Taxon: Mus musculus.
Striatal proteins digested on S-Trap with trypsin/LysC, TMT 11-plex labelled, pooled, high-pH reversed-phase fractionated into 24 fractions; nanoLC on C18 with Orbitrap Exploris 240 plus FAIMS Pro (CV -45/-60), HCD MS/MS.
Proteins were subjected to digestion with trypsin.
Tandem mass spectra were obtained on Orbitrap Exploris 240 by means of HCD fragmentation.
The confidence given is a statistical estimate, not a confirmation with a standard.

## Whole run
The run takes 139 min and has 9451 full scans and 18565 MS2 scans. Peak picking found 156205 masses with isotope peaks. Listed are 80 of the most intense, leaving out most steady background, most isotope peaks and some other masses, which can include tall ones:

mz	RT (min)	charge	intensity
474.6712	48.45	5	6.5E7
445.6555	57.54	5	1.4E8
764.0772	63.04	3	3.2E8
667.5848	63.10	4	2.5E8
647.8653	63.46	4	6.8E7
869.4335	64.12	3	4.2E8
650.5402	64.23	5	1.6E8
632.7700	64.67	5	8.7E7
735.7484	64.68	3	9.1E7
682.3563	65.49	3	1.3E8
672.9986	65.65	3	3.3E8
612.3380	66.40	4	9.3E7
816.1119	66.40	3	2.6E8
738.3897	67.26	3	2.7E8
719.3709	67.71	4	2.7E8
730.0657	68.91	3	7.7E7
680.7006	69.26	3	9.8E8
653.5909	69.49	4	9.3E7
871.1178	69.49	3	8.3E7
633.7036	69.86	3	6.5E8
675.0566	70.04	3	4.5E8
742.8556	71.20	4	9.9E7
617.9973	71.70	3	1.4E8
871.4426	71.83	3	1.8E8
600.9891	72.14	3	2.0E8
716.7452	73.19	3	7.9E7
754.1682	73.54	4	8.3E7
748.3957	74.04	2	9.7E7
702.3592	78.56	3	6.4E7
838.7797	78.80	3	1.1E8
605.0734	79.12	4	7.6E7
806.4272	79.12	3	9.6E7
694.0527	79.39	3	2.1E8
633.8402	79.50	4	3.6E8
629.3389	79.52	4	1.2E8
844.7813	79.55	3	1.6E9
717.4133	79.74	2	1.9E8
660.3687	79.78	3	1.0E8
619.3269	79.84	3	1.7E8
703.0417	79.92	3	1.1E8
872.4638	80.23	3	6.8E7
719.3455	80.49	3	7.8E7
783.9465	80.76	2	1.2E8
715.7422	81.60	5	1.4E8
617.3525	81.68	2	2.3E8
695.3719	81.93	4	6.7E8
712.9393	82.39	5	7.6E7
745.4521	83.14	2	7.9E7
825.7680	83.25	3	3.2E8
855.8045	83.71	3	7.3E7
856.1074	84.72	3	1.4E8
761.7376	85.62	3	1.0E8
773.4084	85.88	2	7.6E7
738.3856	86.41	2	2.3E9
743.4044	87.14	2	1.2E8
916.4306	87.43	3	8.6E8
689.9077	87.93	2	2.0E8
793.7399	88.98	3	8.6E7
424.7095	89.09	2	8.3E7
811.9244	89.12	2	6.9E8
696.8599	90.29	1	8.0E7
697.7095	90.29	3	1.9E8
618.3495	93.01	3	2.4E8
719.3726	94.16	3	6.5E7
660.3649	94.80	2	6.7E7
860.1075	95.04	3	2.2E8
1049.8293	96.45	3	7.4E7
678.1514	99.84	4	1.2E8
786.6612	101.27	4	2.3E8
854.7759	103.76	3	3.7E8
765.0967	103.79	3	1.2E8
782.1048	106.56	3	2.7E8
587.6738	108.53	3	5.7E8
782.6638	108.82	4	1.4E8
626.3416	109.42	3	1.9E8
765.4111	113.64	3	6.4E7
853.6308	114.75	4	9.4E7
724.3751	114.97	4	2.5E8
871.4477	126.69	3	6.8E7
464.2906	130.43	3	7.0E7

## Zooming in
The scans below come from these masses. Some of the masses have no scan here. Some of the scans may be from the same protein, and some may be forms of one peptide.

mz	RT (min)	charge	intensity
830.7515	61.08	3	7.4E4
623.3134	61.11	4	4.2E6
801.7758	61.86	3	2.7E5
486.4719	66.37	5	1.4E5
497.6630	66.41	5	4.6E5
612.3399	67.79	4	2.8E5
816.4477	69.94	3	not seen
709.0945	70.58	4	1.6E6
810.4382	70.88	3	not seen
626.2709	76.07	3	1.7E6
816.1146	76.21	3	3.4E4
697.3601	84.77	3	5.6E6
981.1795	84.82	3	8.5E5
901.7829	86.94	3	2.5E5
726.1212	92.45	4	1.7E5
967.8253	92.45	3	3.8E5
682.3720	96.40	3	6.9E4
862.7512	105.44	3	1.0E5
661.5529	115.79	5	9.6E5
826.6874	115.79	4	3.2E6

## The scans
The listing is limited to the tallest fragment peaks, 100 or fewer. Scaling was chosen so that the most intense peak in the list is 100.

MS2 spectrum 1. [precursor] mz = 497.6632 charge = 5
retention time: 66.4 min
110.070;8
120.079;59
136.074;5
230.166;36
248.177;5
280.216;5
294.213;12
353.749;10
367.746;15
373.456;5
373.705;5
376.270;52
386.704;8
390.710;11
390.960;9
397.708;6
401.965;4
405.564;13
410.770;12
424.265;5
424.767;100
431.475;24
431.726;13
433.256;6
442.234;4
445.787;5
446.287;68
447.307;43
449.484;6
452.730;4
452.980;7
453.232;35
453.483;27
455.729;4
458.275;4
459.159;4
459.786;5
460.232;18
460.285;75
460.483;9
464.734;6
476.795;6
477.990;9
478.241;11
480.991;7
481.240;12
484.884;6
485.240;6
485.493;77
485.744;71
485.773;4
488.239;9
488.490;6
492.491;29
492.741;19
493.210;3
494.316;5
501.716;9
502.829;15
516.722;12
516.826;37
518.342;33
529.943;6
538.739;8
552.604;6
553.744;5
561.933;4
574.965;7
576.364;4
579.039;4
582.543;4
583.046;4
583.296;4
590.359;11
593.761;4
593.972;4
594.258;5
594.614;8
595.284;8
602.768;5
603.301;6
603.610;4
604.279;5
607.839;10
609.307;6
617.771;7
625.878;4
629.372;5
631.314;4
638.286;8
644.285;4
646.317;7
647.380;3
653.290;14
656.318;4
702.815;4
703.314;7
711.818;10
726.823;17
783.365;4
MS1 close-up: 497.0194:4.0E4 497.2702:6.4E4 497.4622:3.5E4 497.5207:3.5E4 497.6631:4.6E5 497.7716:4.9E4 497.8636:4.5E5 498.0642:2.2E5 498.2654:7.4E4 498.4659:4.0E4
Hits: {"(+229.16)-K(+229.16)FNALFAQGNYSEAAK(+229.16) with a calcium ion in place of two protons (+37.947 Da); the site is not settled": 0.90}
Source protein: Clathrin heavy chain 1 (Cltc, Q68FD5)
Ion assignments:
b3^2: 424.767
b4^2: 460.285
imm F: 120.079
y1: 376.270
y2: 447.307
b5^2: 516.826
tag ion: 230.166
y3: 518.342
y11^2: 726.823
b2^2: 367.746
y10^2: 653.290
y7-NH3^2: 516.722
b1^2: 294.213
b6^2: 590.359
y9^2: 617.771
y8^2: 553.744
imm Y: 136.074
y12^2: 783.365
y10-H2O^2: 644.285
b7^2: 625.878

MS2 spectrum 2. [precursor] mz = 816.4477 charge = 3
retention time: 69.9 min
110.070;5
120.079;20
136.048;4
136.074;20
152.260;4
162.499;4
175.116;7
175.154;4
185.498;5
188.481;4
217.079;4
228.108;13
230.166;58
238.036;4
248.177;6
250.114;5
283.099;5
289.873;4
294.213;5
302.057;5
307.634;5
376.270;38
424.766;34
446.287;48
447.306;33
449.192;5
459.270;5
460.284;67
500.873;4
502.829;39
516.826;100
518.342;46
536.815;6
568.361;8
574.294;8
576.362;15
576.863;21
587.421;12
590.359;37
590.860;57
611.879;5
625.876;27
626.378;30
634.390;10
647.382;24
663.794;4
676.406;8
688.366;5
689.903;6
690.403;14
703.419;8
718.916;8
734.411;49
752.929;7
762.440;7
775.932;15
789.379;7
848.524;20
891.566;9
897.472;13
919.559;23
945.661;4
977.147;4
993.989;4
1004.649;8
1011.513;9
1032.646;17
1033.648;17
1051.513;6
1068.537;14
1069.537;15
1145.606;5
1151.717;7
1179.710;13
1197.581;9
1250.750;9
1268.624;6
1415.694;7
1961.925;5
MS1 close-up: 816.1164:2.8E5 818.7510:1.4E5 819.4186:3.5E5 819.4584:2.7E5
Relative to scan 1, the neutral mass is about 36.96 Da lighter. Recurring here: that scan's b3^2, b4^2, b5^2, b6^2, b7^2, y1, y2 and y3.
Hits: {"(+229.16)-K(+229.16)FNALFAQ(+0.98)GNYSEAAK(+229.16)": 0.98}
Source protein: Clathrin heavy chain 1 (Cltc, Q68FD5)
Ion assignments:
b5^2: 516.826
b4^2: 460.284
tag ion: 230.166
y5: 734.411
y3: 518.342
y1: 376.270
b6^2: 590.359
b3^2: 424.766
y2: 447.306
b7^2 iso1: 626.378
b7^2: 625.876
y4: 647.382
b4: 919.559
imm Y: 136.074
b3: 848.524
imm F: 120.079
b5 iso1: 1033.648
b5: 1032.646
b10^2: 775.932
y8 iso1: 1069.537
b8^2: 690.403
y8: 1068.537
b6: 1179.710
y6: 897.472
b1: 587.421
a4: 891.566
b7: 1250.750
y9: 1197.581
y7: 1011.513
b9^2: 718.916
a5: 1004.649
a6: 1151.717
y11: 1415.694
y10: 1268.624
y8-NH3: 1051.513
b1^2: 294.213
int SE: 217.079

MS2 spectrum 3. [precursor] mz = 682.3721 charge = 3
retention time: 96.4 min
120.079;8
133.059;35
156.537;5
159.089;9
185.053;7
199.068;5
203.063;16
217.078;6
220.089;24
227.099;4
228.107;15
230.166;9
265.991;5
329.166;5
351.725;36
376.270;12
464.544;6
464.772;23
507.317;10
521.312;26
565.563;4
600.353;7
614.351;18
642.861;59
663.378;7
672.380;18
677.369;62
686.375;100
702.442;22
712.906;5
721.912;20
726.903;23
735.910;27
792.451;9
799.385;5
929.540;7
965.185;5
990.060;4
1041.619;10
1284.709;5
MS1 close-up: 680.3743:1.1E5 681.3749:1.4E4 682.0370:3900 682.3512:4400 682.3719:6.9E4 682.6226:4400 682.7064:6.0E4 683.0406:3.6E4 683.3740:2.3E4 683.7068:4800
Hits: {"(+229.16)-K(+229.16)DPELWGSVLLESN": 0.99}
Source protein: Clathrin heavy chain 1 (Cltc, Q68FD5)
Ion assignments:
b8^2: 686.375
b8-H2O^2: 677.369
b7^2: 642.861
b2^2: 351.725
y1: 133.059
b9^2: 735.910
b5^2: 521.312
y2: 220.089
b4^2: 464.772
b9-H2O^2: 726.903
b2: 702.442
b6^2: 614.351
y2-NH3: 203.063
b5: 1041.619
tag ion: 230.166
b10^2: 792.451
imm W: 159.089
int ES: 217.078
b7: 1284.709
int ES-H2O: 199.068
int PE: 227.099

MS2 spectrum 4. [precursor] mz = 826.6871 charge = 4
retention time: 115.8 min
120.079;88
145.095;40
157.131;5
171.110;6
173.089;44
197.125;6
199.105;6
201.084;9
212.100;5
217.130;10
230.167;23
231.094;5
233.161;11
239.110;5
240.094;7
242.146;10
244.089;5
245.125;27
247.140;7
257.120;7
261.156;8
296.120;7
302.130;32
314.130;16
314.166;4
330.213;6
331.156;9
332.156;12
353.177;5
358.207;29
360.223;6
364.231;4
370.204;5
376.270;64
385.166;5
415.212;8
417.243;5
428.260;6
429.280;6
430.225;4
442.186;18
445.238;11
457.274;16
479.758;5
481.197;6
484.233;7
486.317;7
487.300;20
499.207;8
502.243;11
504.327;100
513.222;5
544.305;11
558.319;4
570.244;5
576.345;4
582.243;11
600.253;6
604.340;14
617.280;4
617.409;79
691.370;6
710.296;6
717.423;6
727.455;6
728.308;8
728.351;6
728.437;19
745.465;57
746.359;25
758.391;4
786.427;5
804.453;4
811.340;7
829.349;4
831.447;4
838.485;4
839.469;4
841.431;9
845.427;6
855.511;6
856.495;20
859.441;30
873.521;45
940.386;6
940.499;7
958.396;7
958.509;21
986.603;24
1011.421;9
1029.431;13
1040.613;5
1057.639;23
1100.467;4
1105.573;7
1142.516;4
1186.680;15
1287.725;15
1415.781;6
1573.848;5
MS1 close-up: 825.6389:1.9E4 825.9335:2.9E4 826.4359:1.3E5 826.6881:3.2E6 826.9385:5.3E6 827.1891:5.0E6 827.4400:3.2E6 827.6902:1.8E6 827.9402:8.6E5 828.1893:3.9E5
Hits: {"TAELSPFIVFIAPTDQGTQTEALQQLQK(+229.16)": 0.99}
Source protein: 55 kDa erythrocyte membrane protein (Mpp1, P70290)
Ion assignments:
y2: 504.327
imm F: 120.079
y3: 617.409
y1: 376.270
y4: 745.465
y5: 873.521
b2: 173.089
a2: 145.095
b3: 302.130
b8: 859.441
int PFI: 358.207
int PF: 245.125
b7: 746.359
y6: 986.603
y7: 1057.639
tag ion: 230.167
b9: 958.509
y2-NH3: 487.300
y5-NH3: 856.495
y4-NH3: 728.437
int PTDQ: 442.186
int PFIV: 457.274
int PTD: 314.130
y9: 1287.725
y8: 1186.680
int PFIVF: 604.340
int SPF: 332.156
b5: 502.243
int LSPF: 445.238
int FI-CO: 233.161
int LQ: 242.146
int PF-CO: 217.130
b8-H2O: 841.431
int TQT: 331.156
int AE: 201.084
int PTDQG: 499.207
int FI: 261.156
b4: 415.212
b9-H2O: 940.499
int VF: 247.140
int PTD-H2O: 296.120
b10: 1105.573
y2-H2O: 486.317
b5-H2O: 484.233
int QQ: 257.120
int FIV: 360.223
int PTDQGT: 600.253
y4-H2O: 727.455
int PT: 199.105
b7-H2O: 728.351
y10: 1415.781
int PFIVFI: 717.423
int PT-CO: 171.110
int LQQ: 370.204
int TE: 231.094
y7-NH3: 1040.613
y12: 1573.848
int APTD: 385.166
int DQ: 244.089
int AEL: 314.166
a8: 831.447

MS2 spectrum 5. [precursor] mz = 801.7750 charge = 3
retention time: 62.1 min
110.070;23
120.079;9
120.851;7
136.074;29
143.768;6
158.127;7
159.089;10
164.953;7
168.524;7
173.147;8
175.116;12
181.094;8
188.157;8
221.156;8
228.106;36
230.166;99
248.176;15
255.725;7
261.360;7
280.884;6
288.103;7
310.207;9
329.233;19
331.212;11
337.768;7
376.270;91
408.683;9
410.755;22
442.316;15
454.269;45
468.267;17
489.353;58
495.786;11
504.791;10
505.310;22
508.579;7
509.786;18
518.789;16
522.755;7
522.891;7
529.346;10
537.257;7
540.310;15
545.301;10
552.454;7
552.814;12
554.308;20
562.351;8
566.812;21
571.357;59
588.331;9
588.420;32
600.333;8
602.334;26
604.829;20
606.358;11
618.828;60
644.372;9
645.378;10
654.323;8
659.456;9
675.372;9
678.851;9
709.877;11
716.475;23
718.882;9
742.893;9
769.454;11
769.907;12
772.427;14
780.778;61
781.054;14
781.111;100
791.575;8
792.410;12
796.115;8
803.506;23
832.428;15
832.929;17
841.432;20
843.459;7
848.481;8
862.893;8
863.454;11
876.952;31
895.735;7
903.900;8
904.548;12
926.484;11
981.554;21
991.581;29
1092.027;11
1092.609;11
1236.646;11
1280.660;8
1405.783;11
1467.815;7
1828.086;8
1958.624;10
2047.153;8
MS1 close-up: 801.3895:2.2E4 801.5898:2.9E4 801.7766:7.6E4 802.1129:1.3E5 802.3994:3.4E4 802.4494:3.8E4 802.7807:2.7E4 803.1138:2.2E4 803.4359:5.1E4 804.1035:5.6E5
Hits: {"(+229.16)-RQAPSIATIGSTC(+57.02)DLNLK(+229.16)": 0.90}
Source protein: Filamin-C (Flnc, Q8VHX6)
Ion assignments:
y1: 376.270
y9^2: 618.828
y2: 489.353
y4: 716.475
b5: 769.454
y7: 1092.609
y9: 1236.646
y10^2: 675.372
parent-NH3^3: 796.115

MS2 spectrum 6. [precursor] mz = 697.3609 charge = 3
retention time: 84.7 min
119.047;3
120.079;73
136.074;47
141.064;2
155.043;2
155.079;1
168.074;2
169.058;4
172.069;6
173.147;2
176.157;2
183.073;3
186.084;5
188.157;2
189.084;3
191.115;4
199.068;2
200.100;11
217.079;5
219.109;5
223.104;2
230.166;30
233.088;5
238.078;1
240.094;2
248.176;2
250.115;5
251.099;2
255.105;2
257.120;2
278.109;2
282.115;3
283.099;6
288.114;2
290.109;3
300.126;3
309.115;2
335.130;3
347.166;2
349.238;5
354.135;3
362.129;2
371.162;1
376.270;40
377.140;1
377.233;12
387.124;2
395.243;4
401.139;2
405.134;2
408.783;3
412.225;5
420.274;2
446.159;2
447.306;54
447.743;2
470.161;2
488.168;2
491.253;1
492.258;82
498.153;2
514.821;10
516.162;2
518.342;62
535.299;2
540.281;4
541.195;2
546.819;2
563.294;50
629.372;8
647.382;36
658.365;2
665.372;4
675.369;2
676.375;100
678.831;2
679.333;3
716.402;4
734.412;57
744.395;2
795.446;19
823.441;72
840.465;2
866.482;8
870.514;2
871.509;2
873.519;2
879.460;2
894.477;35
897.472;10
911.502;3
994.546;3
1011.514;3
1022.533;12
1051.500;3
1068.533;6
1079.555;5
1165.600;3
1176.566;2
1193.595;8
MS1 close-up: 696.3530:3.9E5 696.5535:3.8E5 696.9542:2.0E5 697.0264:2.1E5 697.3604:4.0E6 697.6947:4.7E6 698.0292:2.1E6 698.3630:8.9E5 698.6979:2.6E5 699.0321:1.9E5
Compared with scan 2, the neutral mass is about 357.26 Da lighter. Recurring here: that scan's y1, y2, y3, y4, y5, y6, y7 and y8.
Hits: {"(+229.16)-FN(+0.98)ALFAQGNYSEAAK(+229.16)": 0.99}
Source protein: Clathrin heavy chain 1 (Cltc, Q68FD5)
Ion assignments:
b4: 676.375
b2: 492.258
imm F: 120.079
b5: 823.441
y3: 518.342
y5: 734.412
y2: 447.306
b3: 563.294
imm Y: 136.074
y1: 376.270
y4: 647.382
b6: 894.477
tag ion: 230.166
a5: 795.446
b1: 377.233
b7: 1022.533
int AQ: 200.100
y6: 897.472
b9: 1193.595
y4-H2O: 629.372
a6: 866.482
int GN: 172.069
y8: 1068.533
b8: 1079.555
int SE: 217.079
int YS-H2O: 233.088
int NY-CO: 250.115
int QG: 186.084
a1: 349.238
int FA: 219.109
y5-H2O: 716.402
int FA-CO: 191.115
int SE-CO: 189.084
int GNY: 335.130
int QGN: 300.126
a7: 994.546
a9: 1165.600
y8-NH3: 1051.500
y7: 1011.514
int YS-CO: 223.104
int SEA: 288.114
int NY: 278.109
b4-H2O: 658.365
int AQG: 257.120
y6-H2O: 879.460
int FAQ: 347.166
a3: 535.299
int YS: 251.099
b9-NH3: 1176.566
int SE-H2O: 199.068
int AQGN: 371.162

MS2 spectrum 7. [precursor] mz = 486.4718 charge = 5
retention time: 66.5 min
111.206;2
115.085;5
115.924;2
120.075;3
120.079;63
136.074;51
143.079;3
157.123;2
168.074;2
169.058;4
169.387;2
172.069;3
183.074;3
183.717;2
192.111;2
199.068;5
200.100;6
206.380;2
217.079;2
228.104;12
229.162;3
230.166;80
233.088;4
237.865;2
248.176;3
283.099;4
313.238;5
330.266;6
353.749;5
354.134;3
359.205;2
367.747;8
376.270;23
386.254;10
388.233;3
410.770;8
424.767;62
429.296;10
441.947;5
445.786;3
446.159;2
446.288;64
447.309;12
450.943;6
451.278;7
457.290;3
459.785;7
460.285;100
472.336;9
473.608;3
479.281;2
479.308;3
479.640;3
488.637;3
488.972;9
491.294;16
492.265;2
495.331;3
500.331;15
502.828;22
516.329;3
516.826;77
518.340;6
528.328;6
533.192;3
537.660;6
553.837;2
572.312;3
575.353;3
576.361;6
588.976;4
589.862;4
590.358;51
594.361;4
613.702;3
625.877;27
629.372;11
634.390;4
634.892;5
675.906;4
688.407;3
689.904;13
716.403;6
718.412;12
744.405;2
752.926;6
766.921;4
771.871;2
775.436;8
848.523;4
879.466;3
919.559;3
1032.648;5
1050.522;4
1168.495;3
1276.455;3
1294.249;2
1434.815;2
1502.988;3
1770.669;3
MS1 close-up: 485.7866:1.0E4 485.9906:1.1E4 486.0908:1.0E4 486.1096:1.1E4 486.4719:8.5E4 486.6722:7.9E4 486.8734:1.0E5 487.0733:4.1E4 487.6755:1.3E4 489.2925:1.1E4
Compared with scan 2, this peptide measures about 19.00 Da lighter. Shared peaks include scan 2's b4^2, b5, b5^2, b6^2, b7^2, y1, y2 and y3.
Hits: {"(+229.16)-K(+229.16)FNALFAQGNYS(-18.01)EAAK(+229.16)": 0.50, "(+229.16)-K(+229.16)FNALFAQGNYSE(-18.01)AAK(+229.16)": 0.35}
The peaks do not settle the modification site.
Source protein: Clathrin heavy chain 1 (Cltc, Q68FD5)
Ion assignments, taking the likeliest candidate:
b4^2: 460.285
tag ion: 230.166
b5^2: 516.826
imm F: 120.079
b3^2: 424.767
b6^2: 590.358
imm Y: 136.074
b7^2: 625.877
y1: 376.270
y3-H2O: 500.331
b8^2: 689.904
b9^2: 718.412
y2: 447.309
y4-H2O: 629.372
y2-H2O: 429.296
b10^2: 775.436
b2^2: 367.747
b4-H2O^2: 451.278
int AQ: 200.100
y3: 518.340
y5: 716.403
int AA-CO: 115.085
b5: 1032.648
int S(-18.01)E: 199.068
b3: 848.523
b10-NH3^2: 766.921
int YS(-18.01): 233.088
y8: 1050.522
int GN: 172.069
int AA: 143.079
y6: 879.466
b4: 919.559

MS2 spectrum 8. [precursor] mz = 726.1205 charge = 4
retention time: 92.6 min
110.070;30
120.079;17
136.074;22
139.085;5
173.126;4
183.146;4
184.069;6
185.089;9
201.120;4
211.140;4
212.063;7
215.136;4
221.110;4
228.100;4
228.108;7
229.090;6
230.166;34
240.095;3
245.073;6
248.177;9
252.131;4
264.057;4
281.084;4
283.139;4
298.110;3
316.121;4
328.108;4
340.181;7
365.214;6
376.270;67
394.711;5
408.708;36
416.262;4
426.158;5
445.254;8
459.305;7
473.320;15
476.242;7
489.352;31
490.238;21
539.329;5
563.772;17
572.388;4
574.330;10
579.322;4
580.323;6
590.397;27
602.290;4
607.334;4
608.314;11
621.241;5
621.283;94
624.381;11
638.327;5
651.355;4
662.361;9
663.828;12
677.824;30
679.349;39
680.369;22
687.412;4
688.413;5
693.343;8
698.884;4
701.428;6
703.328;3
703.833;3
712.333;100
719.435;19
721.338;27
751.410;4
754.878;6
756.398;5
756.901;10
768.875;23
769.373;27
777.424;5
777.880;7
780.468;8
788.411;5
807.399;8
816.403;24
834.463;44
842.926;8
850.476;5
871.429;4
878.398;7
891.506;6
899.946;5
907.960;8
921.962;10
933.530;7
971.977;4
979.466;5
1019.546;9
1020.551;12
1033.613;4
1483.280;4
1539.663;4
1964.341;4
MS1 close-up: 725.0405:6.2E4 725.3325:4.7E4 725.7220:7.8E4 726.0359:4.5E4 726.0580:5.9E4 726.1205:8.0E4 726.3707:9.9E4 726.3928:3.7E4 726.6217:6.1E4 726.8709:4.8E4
Hits: {"(+229.16)-SQYAHYFDLSLVNNSVDETLK(+229.16)": 0.99}
Source protein: 55 kDa erythrocyte membrane protein (Mpp1, P70290)
Ion assignments:
b10-H2O^2: 712.333
b8^2: 621.283
y1: 376.270
y5: 834.463
b4: 679.349
b5^2: 408.708
tag ion: 230.166
y2: 489.352
b9^2: 677.824
imm H: 110.070
b10^2: 721.338
y3: 590.397
b11-NH3^2: 769.373
b5: 816.403
b11-H2O^2: 768.875
imm Y: 136.074
b6^2: 490.238
y4: 719.435
b7^2: 563.772
imm F: 120.079
y7: 1020.551
b3: 608.314
b2: 445.254
b11^2: 777.880
y6: 933.530
int NN: 229.090
a3: 580.323
y4-H2O: 701.428
int DE: 245.073
b6: 979.466
a5: 788.411
int YFD: 426.158
int TL: 215.136
a4: 651.355
int NNS: 316.121
int LS: 201.120
int LS-CO: 173.126
y3-H2O: 572.388
int NNS-H2O: 298.110

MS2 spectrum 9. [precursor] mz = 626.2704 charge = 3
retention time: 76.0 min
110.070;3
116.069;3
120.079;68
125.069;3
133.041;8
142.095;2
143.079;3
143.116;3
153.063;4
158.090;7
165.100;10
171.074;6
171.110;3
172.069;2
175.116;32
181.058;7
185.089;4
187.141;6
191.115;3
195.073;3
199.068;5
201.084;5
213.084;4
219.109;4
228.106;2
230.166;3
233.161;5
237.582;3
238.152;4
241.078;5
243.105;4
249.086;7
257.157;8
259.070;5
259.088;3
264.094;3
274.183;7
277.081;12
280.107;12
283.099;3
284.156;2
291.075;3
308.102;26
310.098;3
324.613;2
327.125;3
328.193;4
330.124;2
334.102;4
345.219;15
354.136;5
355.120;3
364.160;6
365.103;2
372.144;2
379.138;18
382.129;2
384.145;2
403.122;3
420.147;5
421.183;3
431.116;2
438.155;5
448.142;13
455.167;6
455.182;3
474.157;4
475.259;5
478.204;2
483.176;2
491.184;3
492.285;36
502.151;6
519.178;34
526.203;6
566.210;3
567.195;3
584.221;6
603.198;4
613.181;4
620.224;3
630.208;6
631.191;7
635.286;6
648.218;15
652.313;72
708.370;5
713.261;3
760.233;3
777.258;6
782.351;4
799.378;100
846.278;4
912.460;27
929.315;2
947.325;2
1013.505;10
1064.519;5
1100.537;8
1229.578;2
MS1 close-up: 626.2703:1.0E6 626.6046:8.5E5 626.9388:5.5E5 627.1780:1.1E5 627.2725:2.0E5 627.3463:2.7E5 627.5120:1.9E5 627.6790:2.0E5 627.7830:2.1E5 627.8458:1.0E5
Hits: {"M(+15.99)EGNAEESTLFC(+57.02)FAVR": 0.99}
Source protein: Clathrin heavy chain 1 (Cltc, Q68FD5)
Ion assignments:
y6: 799.378
y5: 652.313
imm F: 120.079
y4: 492.285
b5: 519.178
y1: 175.116
y7: 912.460
int FC(+57.02): 308.102
int C(+57.02)FA: 379.138
b6: 648.218
y3: 345.219
b4: 448.142
b2: 277.081
int FC(+57.02)-CO: 280.107
y8: 1013.505
imm C(cam): 133.041
y2-NH3: 257.157
y9: 1100.537
y2: 274.183
y1-NH3: 158.090
b6-NH3: 631.191
a2: 249.086
int FC(+57.02)F: 455.167
y5-NH3: 635.286
b7: 777.258
b6-H2O: 630.208
b5-NH3: 502.151
int FC(+57.02)FA: 526.203
b6-CH4SO: 584.221
y4-NH3: 475.259
int EE-H2O: 241.078
a4: 420.147
b2-H2O: 259.070
int AE: 201.084
b3: 334.102
y6-NH3: 782.351
int FA: 219.109
y3-NH3: 328.193
b8-H2O: 846.278
b2-CH4SO: 213.084
int GNA: 243.105
int FA-CO: 191.115
b7-NH3: 760.233
b5-CH4SO: 455.182
int EE: 259.088
int LFC(+57.02): 421.183
b7-CH4SO: 713.261
int AV-CO: 143.116
int AV: 171.110
a5: 491.184
a6: 620.224
int GN: 172.069
int EGNA: 372.144
int AEE: 330.124
y10: 1229.578
int C(+57.02)FAV: 478.204
b9-H2O: 947.325
b4-NH3: 431.116
b4-CH4SO: 384.145

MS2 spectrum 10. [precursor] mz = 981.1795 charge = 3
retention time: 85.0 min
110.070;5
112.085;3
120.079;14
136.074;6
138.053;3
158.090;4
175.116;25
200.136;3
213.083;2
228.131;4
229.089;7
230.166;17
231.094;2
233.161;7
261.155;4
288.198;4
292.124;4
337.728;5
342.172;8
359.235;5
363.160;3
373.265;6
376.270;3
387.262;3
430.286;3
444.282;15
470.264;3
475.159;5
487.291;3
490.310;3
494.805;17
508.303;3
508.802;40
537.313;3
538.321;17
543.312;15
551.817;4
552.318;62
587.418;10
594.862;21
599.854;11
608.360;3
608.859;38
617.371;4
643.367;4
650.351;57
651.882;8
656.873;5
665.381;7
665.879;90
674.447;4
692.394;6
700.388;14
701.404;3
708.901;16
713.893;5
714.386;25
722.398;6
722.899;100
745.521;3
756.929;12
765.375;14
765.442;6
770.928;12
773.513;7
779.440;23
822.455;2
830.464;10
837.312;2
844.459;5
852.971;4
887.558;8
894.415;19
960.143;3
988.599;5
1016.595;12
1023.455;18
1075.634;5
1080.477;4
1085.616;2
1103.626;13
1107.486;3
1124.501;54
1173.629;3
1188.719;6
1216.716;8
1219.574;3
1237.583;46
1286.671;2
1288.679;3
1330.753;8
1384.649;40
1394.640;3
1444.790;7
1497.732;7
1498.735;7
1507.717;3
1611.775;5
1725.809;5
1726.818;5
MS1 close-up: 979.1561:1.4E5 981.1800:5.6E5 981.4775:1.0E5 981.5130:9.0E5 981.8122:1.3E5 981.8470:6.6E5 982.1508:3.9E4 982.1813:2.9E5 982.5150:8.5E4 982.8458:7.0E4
Hits: {"(+229.16)-K(+229.16)SVNESLNNLFITEEDYQALR": 0.99}
Source protein: Clathrin heavy chain 1 (Cltc, Q68FD5)
Ion assignments:
b9^2: 722.899
b8^2: 665.879
b6^2: 552.318
y5: 650.351
y9: 1124.501
y10: 1237.583
y11: 1384.649
b5^2: 508.802
b7^2: 608.859
b9-NH3^2: 714.386
y1: 175.116
b10^2: 779.440
y7: 894.415
y8: 1023.455
tag ion: 230.166
b6-H2O^2: 543.312
b4^2: 444.282
y6: 765.375
imm F: 120.079
b6: 1103.626
b5: 1016.595
b10-NH3^2: 770.928
b7-H2O^2: 599.854
b1: 587.418
int LNN: 342.172
b8: 1330.753
b7: 1216.716
b4: 887.558
int NN: 229.089
int LF-CO: 233.161
y12 iso1: 1498.735
b3: 773.513
y12: 1497.732
b9: 1444.790
imm Y: 136.074
a7: 1188.719
y14 iso1: 1726.818
y13: 1611.775
b8-H2O^2: 656.873
b2^2: 337.728
y3: 359.235
a5: 988.599
a6: 1075.634
y14: 1725.809
int TEED: 475.159
b9-H2O^2: 713.893
b11-NH3^2: 844.459
int LF: 261.155
y1-NH3: 158.090
b2: 674.447
int LN: 228.131
b11^2: 852.971
y2: 288.198
int YQ: 292.124
b3^2: 387.262
y10-H2O: 1219.574
a3: 745.521
y4: 487.291
int LN-CO: 200.136
int YQA: 363.160
imm R-NH3: 112.085
y4-NH3: 470.264
y9-NH3: 1107.486
int TE-H2O: 213.083
int TE: 231.094
b6-H2O: 1085.616

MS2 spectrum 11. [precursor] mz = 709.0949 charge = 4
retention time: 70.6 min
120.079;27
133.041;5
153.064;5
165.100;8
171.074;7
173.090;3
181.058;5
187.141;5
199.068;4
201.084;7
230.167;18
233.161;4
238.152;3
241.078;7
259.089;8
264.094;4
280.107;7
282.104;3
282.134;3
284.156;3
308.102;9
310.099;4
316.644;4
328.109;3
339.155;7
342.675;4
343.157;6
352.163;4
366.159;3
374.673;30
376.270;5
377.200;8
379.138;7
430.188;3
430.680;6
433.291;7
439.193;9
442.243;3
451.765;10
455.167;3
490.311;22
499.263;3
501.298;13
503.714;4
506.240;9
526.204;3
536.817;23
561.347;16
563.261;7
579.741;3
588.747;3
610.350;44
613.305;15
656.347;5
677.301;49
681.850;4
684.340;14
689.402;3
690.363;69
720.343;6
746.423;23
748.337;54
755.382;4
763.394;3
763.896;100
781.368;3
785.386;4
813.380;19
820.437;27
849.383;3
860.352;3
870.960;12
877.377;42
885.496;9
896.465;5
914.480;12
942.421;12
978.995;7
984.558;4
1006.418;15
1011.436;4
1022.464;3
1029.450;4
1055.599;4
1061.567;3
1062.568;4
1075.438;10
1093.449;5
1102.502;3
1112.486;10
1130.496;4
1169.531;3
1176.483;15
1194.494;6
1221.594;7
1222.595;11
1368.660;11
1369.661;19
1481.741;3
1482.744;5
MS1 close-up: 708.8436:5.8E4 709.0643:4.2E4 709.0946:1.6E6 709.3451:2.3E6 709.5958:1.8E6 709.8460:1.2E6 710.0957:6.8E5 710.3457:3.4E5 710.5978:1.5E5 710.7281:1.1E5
Hits: {"(+229.16)-M(+15.99)EGNAEESTLFC(+57.02)FAVRGQAGGK(+229.16)": 0.99}
Source protein: Clathrin heavy chain 1 (Cltc, Q68FD5)
Ion assignments:
y12^2: 763.896
y11^2: 690.363
b5: 748.337
b4: 677.301
y10^2: 610.350
b6: 877.377
y13^2: 820.437
imm F: 120.079
y9^2: 536.817
y6: 746.423
y3: 490.311
b6-CH4SO: 813.380
tag ion: 230.167
y4: 561.347
b7: 1006.418
b9-H2O: 1176.483
b4-CH4SO: 613.305
b5-CH4SO: 684.340
y8^2: 501.298
y15^2: 914.480
y14^2: 870.960
b7-CH4SO: 942.421
b8-H2O: 1075.438
y7^2: 451.765
int FC(+57.02): 308.102
y7-NH3: 885.496
b2: 506.240
b1: 377.200
int EE: 259.089
int AE: 201.084
int FC(+57.02)-CO: 280.107
b3: 563.261
int EE-H2O: 241.078
y16^2: 978.995
y2: 433.291
int C(+57.02)FA: 379.138
a5: 720.343
b9: 1194.494
y1: 376.270
b8: 1093.449
imm C(cam): 133.041
b8-CH4SO: 1029.450
y8-NH3: 984.558
b9-CH4SO: 1130.496
y11-NH3^2: 681.850
y9-NH3: 1055.599
y12-NH3^2: 755.382
int FC(+57.02)FA: 526.204
b6-NH3: 860.352
y5: 689.402
int FC(+57.02)F: 455.167
a6: 849.383
b2-CH4SO: 442.243
int AE-CO: 173.090
b3-CH4SO: 499.263

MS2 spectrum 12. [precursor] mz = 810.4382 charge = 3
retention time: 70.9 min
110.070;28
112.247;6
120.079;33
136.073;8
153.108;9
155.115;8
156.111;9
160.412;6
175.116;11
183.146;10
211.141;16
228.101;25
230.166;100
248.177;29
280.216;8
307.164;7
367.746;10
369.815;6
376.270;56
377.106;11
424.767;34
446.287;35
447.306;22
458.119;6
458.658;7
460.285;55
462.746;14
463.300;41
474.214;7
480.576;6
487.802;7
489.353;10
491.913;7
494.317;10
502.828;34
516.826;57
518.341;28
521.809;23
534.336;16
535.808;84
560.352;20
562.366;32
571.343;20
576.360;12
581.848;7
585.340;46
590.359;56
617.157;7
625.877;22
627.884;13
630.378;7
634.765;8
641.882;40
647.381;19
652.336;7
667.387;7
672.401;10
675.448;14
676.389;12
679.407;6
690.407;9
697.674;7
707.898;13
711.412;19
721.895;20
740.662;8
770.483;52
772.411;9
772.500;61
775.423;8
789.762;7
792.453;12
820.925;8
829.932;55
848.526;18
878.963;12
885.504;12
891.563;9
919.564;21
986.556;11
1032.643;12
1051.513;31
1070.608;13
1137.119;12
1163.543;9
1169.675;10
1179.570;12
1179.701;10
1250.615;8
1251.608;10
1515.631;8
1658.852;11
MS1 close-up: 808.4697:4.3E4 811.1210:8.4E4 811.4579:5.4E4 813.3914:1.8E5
Relative to scan 2, this peptide measures about 18.03 Da lighter. Recurring here: scan 2's b5^2, b6, b6^2, b7^2, y1, y2, y3 and y4. Moved by the same mass: that scan's y9 to 1179.570.
Hits: {"(+229.16)-K(+229.16)FNALFAQGN(-17.03)YSEAAK(+229.16)": 0.65}
Source protein: Clathrin heavy chain 1 (Cltc, Q68FD5), if the peptide is right
Ion assignments:
tag ion: 230.166
b5^2: 516.826
y1: 376.270
b6^2: 590.359
b4^2: 460.285
b3^2: 424.767
imm F: 120.079
y8: 1051.513
y3: 518.341
y2: 447.306
b7^2: 625.877
b4: 919.564
y4: 647.381
b3: 848.526
y9: 1179.570
b5: 1032.643
b6: 1179.701
b2^2: 367.746
a4: 891.563
imm Y: 136.073
b6-NH3^2: 581.848

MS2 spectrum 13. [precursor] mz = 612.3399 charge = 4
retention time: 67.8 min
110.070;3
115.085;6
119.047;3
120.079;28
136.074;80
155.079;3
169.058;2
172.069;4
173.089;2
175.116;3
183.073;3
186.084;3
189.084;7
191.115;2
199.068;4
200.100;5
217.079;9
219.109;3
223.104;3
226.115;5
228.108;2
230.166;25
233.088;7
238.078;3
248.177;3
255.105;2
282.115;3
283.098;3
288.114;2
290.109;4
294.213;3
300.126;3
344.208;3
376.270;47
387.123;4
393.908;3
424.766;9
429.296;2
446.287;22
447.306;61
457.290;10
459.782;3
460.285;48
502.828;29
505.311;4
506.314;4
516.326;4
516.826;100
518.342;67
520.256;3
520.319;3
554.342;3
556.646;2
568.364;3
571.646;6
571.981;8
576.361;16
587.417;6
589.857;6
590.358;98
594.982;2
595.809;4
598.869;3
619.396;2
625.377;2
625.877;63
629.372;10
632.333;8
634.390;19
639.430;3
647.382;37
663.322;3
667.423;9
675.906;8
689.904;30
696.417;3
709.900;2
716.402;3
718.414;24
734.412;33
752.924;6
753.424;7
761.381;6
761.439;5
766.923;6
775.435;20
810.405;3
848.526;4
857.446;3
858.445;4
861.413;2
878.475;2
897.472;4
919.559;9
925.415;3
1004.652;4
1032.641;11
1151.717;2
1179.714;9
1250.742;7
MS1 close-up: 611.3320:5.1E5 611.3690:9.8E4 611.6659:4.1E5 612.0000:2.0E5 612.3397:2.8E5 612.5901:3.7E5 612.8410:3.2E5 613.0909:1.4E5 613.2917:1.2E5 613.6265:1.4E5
Relative to scan 2, this peptide measures about 0.99 Da lighter. Shared peaks include that scan's b7, b7^2, y1, y2, y3, y4, y5 and y6. Shifted by that mass, divided by the ion's charge: that scan's b8^2 to 689.904, b9^2 to 718.414, b10^2 to 775.435.
Hits: {"(+229.16)-K(+229.16)FNALFAQGNYSEAAK(+229.16)": 0.99}
Source protein: Clathrin heavy chain 1 (Cltc, Q68FD5)
Ion assignments:
b5^2: 516.826
b6^2: 590.358
imm Y: 136.074
y3: 518.342
b7^2: 625.877
y2: 447.306
b4^2: 460.285
y1: 376.270
y4: 647.382
y5: 734.412
b8^2: 689.904
imm F: 120.079
tag ion: 230.166
b9^2: 718.414
b10^2: 775.435
b5: 1032.641
y4-H2O: 629.372
int SE: 217.079
b4: 919.559
b6: 1179.714
b3^2: 424.766
int SE-CO: 189.084
b7: 1250.742
b1: 587.417
b10-NH3^2: 766.923
int AQ: 200.100
int GN: 172.069
b3: 848.526
y6: 897.472
int SE-H2O: 199.068
a5: 1004.652
b1^2: 294.213
int FA: 219.109
int NA: 186.084
int QGN: 300.126
y5-H2O: 716.402
int FA-CO: 191.115
y2-H2O: 429.296
b9-NH3^2: 709.900
int SEA: 288.114
a6: 1151.717

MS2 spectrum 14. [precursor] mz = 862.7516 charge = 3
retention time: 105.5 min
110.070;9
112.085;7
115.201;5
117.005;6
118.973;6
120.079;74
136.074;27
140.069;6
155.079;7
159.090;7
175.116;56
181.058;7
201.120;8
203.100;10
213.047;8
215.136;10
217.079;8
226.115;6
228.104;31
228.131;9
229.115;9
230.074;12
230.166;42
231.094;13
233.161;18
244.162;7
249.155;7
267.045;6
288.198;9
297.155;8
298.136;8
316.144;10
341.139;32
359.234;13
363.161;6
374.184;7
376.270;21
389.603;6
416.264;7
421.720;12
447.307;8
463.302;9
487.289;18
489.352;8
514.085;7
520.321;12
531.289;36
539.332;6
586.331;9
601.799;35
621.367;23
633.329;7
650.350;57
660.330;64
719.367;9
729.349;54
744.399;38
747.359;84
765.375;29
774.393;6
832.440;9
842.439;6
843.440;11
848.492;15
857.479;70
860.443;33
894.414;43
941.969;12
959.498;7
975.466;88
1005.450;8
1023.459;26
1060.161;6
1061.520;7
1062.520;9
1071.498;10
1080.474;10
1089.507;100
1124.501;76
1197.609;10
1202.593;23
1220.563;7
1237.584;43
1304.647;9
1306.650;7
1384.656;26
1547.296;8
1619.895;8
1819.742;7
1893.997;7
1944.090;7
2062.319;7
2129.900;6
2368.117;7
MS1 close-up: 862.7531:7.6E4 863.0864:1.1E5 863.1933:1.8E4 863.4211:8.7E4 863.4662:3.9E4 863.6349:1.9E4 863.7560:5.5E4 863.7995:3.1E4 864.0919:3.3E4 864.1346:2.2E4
Compared with scan 10, the neutral mass is about 355.28 Da lighter. Recurring here: scan 10's y4, y5, y6, y7, y8, y9, y10 and y11. Shifted by that mass: that scan's b8 to 975.466 (b7 here), b9 to 1089.507 (b8 here).
Hits: {"(+229.16)-SVN(+0.98)ESLN(+0.98)NLFITEEDYQALR": 0.98}
Source protein: Clathrin heavy chain 1 (Cltc, Q68FD5)
Ion assignments:
b8: 1089.507
b7: 975.466
b5: 747.359
y9: 1124.501
imm F: 120.079
b4: 660.330
y5: 650.350
y1: 175.116
b5-H2O: 729.349
y7: 894.414
y10: 1237.584
tag ion: 230.166
b3: 531.289
b6: 860.443
y6: 765.375
imm Y: 136.074
y11: 1384.656
y8: 1023.459
b9: 1202.593
y4: 487.289
y3: 359.234
int TE: 231.094
int N(+0.98)N: 230.074
b8-H2O: 1071.498
int IT: 215.136
int SLN(+0.98): 316.144
int TE-CO: 203.100
a5: 719.367
y2: 288.198
a8 iso1: 1062.520
int LN(+0.98): 229.115
int NL: 228.131
int SL: 201.120
int ES: 217.079
y8-H2O: 1005.450
int SLN(+0.98)-H2O: 298.136
a8: 1061.520
imm R-NH3: 112.085
b2: 416.264
y6-H2O^2: 374.184
y5-NH3: 633.329
y10-NH3: 1220.563
b6-H2O: 842.439
int YQA: 363.161

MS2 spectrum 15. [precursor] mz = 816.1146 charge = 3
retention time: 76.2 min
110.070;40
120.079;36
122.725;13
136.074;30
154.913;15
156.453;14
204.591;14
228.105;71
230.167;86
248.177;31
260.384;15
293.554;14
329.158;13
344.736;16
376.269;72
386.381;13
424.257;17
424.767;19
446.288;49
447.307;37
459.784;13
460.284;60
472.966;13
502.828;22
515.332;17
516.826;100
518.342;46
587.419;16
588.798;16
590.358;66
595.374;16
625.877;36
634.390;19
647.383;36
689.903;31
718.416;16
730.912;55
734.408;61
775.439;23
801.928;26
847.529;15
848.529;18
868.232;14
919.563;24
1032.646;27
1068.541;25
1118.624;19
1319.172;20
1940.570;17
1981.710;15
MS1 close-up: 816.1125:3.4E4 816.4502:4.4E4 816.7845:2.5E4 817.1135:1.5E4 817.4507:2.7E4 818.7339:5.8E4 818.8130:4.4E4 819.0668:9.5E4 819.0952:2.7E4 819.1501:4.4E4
The same neutral mass as scan 13, in a different charge state, but 8 min later. Shared peaks include scan 13's b8^2, b9^2, b10^2, y1, y2, y3, y4 and y5.
Hits: {"(+229.16)-K(+229.16)FNALFAQGNYSEAAK(+229.16)": 0.99}
Source protein: Clathrin heavy chain 1 (Cltc, Q68FD5)
Ion assignments:
b5^2: 516.826
tag ion: 230.167
y1: 376.269
b6^2: 590.358
y5: 734.408
b4^2: 460.284
y3: 518.342
y2: 447.307
y4: 647.383
imm F: 120.079
b7^2: 625.877
b8^2: 689.903
imm Y: 136.074
b5: 1032.646
y8: 1068.541
b4: 919.563
b10^2: 775.439
b3^2: 424.767
b3: 848.529
b9^2: 718.416
b1: 587.419

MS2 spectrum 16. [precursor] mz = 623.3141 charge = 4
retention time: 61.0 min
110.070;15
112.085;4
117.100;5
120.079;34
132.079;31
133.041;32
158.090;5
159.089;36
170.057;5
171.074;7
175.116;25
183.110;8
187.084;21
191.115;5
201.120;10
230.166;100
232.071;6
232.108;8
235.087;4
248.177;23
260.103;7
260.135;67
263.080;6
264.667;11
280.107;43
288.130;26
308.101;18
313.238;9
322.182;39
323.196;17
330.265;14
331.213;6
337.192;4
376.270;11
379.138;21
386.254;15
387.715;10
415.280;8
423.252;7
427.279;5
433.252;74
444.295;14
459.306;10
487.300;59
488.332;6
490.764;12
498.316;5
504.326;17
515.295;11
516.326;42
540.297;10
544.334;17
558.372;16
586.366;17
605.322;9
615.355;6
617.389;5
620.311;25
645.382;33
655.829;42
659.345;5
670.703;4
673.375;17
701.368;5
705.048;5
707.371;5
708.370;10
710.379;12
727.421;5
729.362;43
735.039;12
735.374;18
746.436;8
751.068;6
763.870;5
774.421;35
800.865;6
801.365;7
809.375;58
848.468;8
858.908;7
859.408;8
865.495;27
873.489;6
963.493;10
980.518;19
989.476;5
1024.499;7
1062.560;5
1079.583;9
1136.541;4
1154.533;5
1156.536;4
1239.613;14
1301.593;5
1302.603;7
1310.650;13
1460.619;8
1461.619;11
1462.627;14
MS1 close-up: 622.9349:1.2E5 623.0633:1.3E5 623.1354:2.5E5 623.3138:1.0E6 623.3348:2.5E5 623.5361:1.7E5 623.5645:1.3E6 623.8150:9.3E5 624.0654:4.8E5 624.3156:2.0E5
Hits: {"TWK(+229.16)EVC(+57.02)FAC(+57.02)VDGK(+229.16)EFR": 0.99}
Source protein: Clathrin heavy chain 1 (Cltc, Q68FD5)
Ion assignments:
tag ion: 230.166
y5^2: 433.252
a2: 260.135
int K(+229.16)E: 487.300
y11^2: 809.375
int C(+57.02)F-CO: 280.107
y10^2: 729.362
y9^2: 655.829
y2: 322.182
imm W: 159.089
b4: 774.421
imm F: 120.079
b3: 645.382
imm C(cam): 133.041
y5: 865.495
b2: 288.130
y8^2: 620.311
y1: 175.116
int C(+57.02)FA: 379.138
y6: 980.518
y14^3 iso1: 735.374
int C(+57.02)F: 308.101
int WK(+229.16)E: 673.375
int WK(+229.16): 544.334
int K(+229.16)EV: 586.366
b3^2: 323.196
y8: 1239.613
y9: 1310.650
y14^3: 735.039
y6^2: 490.764
y6-NH3: 963.493
y7^2: 540.297
b4^2: 387.715
int K(+229.16)E-CO: 459.306
y7: 1079.583
y5-NH3: 848.468
int GK(+229.16): 415.280
y12^2 iso1: 859.408
int VC(+57.02)-CO: 232.108
int VC(+57.02): 260.103
y11-NH3^2 iso1: 801.365
y12^2: 858.908
int AC(+57.02): 232.071
y11-NH3^2: 800.865
b5: 873.489
int DGK(+229.16)E: 659.345
y7-NH3: 1062.560
a3: 617.389
y1-NH3: 158.090
imm R-NH3: 112.085

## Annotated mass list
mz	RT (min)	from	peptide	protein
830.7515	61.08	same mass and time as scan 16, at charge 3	TWK(+229.16)EVC(+57.02)FAC(+57.02)VDGK(+229.16)EFR	Cltc
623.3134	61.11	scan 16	TWK(+229.16)EVC(+57.02)FAC(+57.02)VDGK(+229.16)EFR	Cltc
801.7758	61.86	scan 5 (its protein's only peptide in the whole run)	(+229.16)-RQAPSIATIGSTC(+57.02)DLNLK(+229.16)	Flnc (rests on one peptide)
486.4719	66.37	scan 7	(+229.16)-K(+229.16)FNALFAQGNYS(-18.01)EAAK(+229.16) (site uncertain)	Cltc
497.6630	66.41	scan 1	(+229.16)-K(+229.16)FNALFAQGNYSEAAK(+229.16) with a calcium ion in place of two protons (+37.947 Da) (unlocalised)	Cltc
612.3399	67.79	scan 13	(+229.16)-K(+229.16)FNALFAQGNYSEAAK(+229.16)	Cltc
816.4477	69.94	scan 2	(+229.16)-K(+229.16)FNALFAQ(+0.98)GNYSEAAK(+229.16)	Cltc
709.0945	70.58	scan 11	(+229.16)-M(+15.99)EGNAEESTLFC(+57.02)FAVRGQAGGK(+229.16)	Cltc
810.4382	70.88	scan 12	(+229.16)-K(+229.16)FNALFAQGN(-17.03)YSEAAK(+229.16) (uncertain)	Cltc, if the peptide is right
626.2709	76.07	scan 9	M(+15.99)EGNAEESTLFC(+57.02)FAVR	Cltc
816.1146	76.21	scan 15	(+229.16)-K(+229.16)FNALFAQGNYSEAAK(+229.16)	Cltc
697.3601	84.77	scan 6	(+229.16)-FN(+0.98)ALFAQGNYSEAAK(+229.16)	Cltc
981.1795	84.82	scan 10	(+229.16)-K(+229.16)SVNESLNNLFITEEDYQALR	Cltc
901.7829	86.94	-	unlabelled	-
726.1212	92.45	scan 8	(+229.16)-SQYAHYFDLSLVNNSVDETLK(+229.16)	Mpp1
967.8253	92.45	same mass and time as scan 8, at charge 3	(+229.16)-SQYAHYFDLSLVNNSVDETLK(+229.16)	Mpp1
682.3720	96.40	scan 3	(+229.16)-K(+229.16)DPELWGSVLLESN	Cltc
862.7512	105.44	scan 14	(+229.16)-SVN(+0.98)ESLN(+0.98)NLFITEEDYQALR	Cltc
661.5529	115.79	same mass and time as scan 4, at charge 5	TAELSPFIVFIAPTDQGTQTEALQQLQK(+229.16)	Mpp1
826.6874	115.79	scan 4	TAELSPFIVFIAPTDQGTQTEALQQLQK(+229.16)	Mpp1

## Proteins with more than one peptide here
- Scans 1, 2, 3, 6, 7, 9, 10, 11, 13, 14, 15 and 16: 8 peptides of Clathrin heavy chain 1 (Cltc, Q68FD5). These scans cover residues 206-227, 367-382, 951-964, 1252-1267 and 1461-1481 of its 1675 residues. Scan 12 may belong here too.
- Scans 4 and 8: 2 peptides of 55 kDa erythrocyte membrane protein (Mpp1, P70290). These scans cover residues 390-417 and 424-444 of its 466 residues.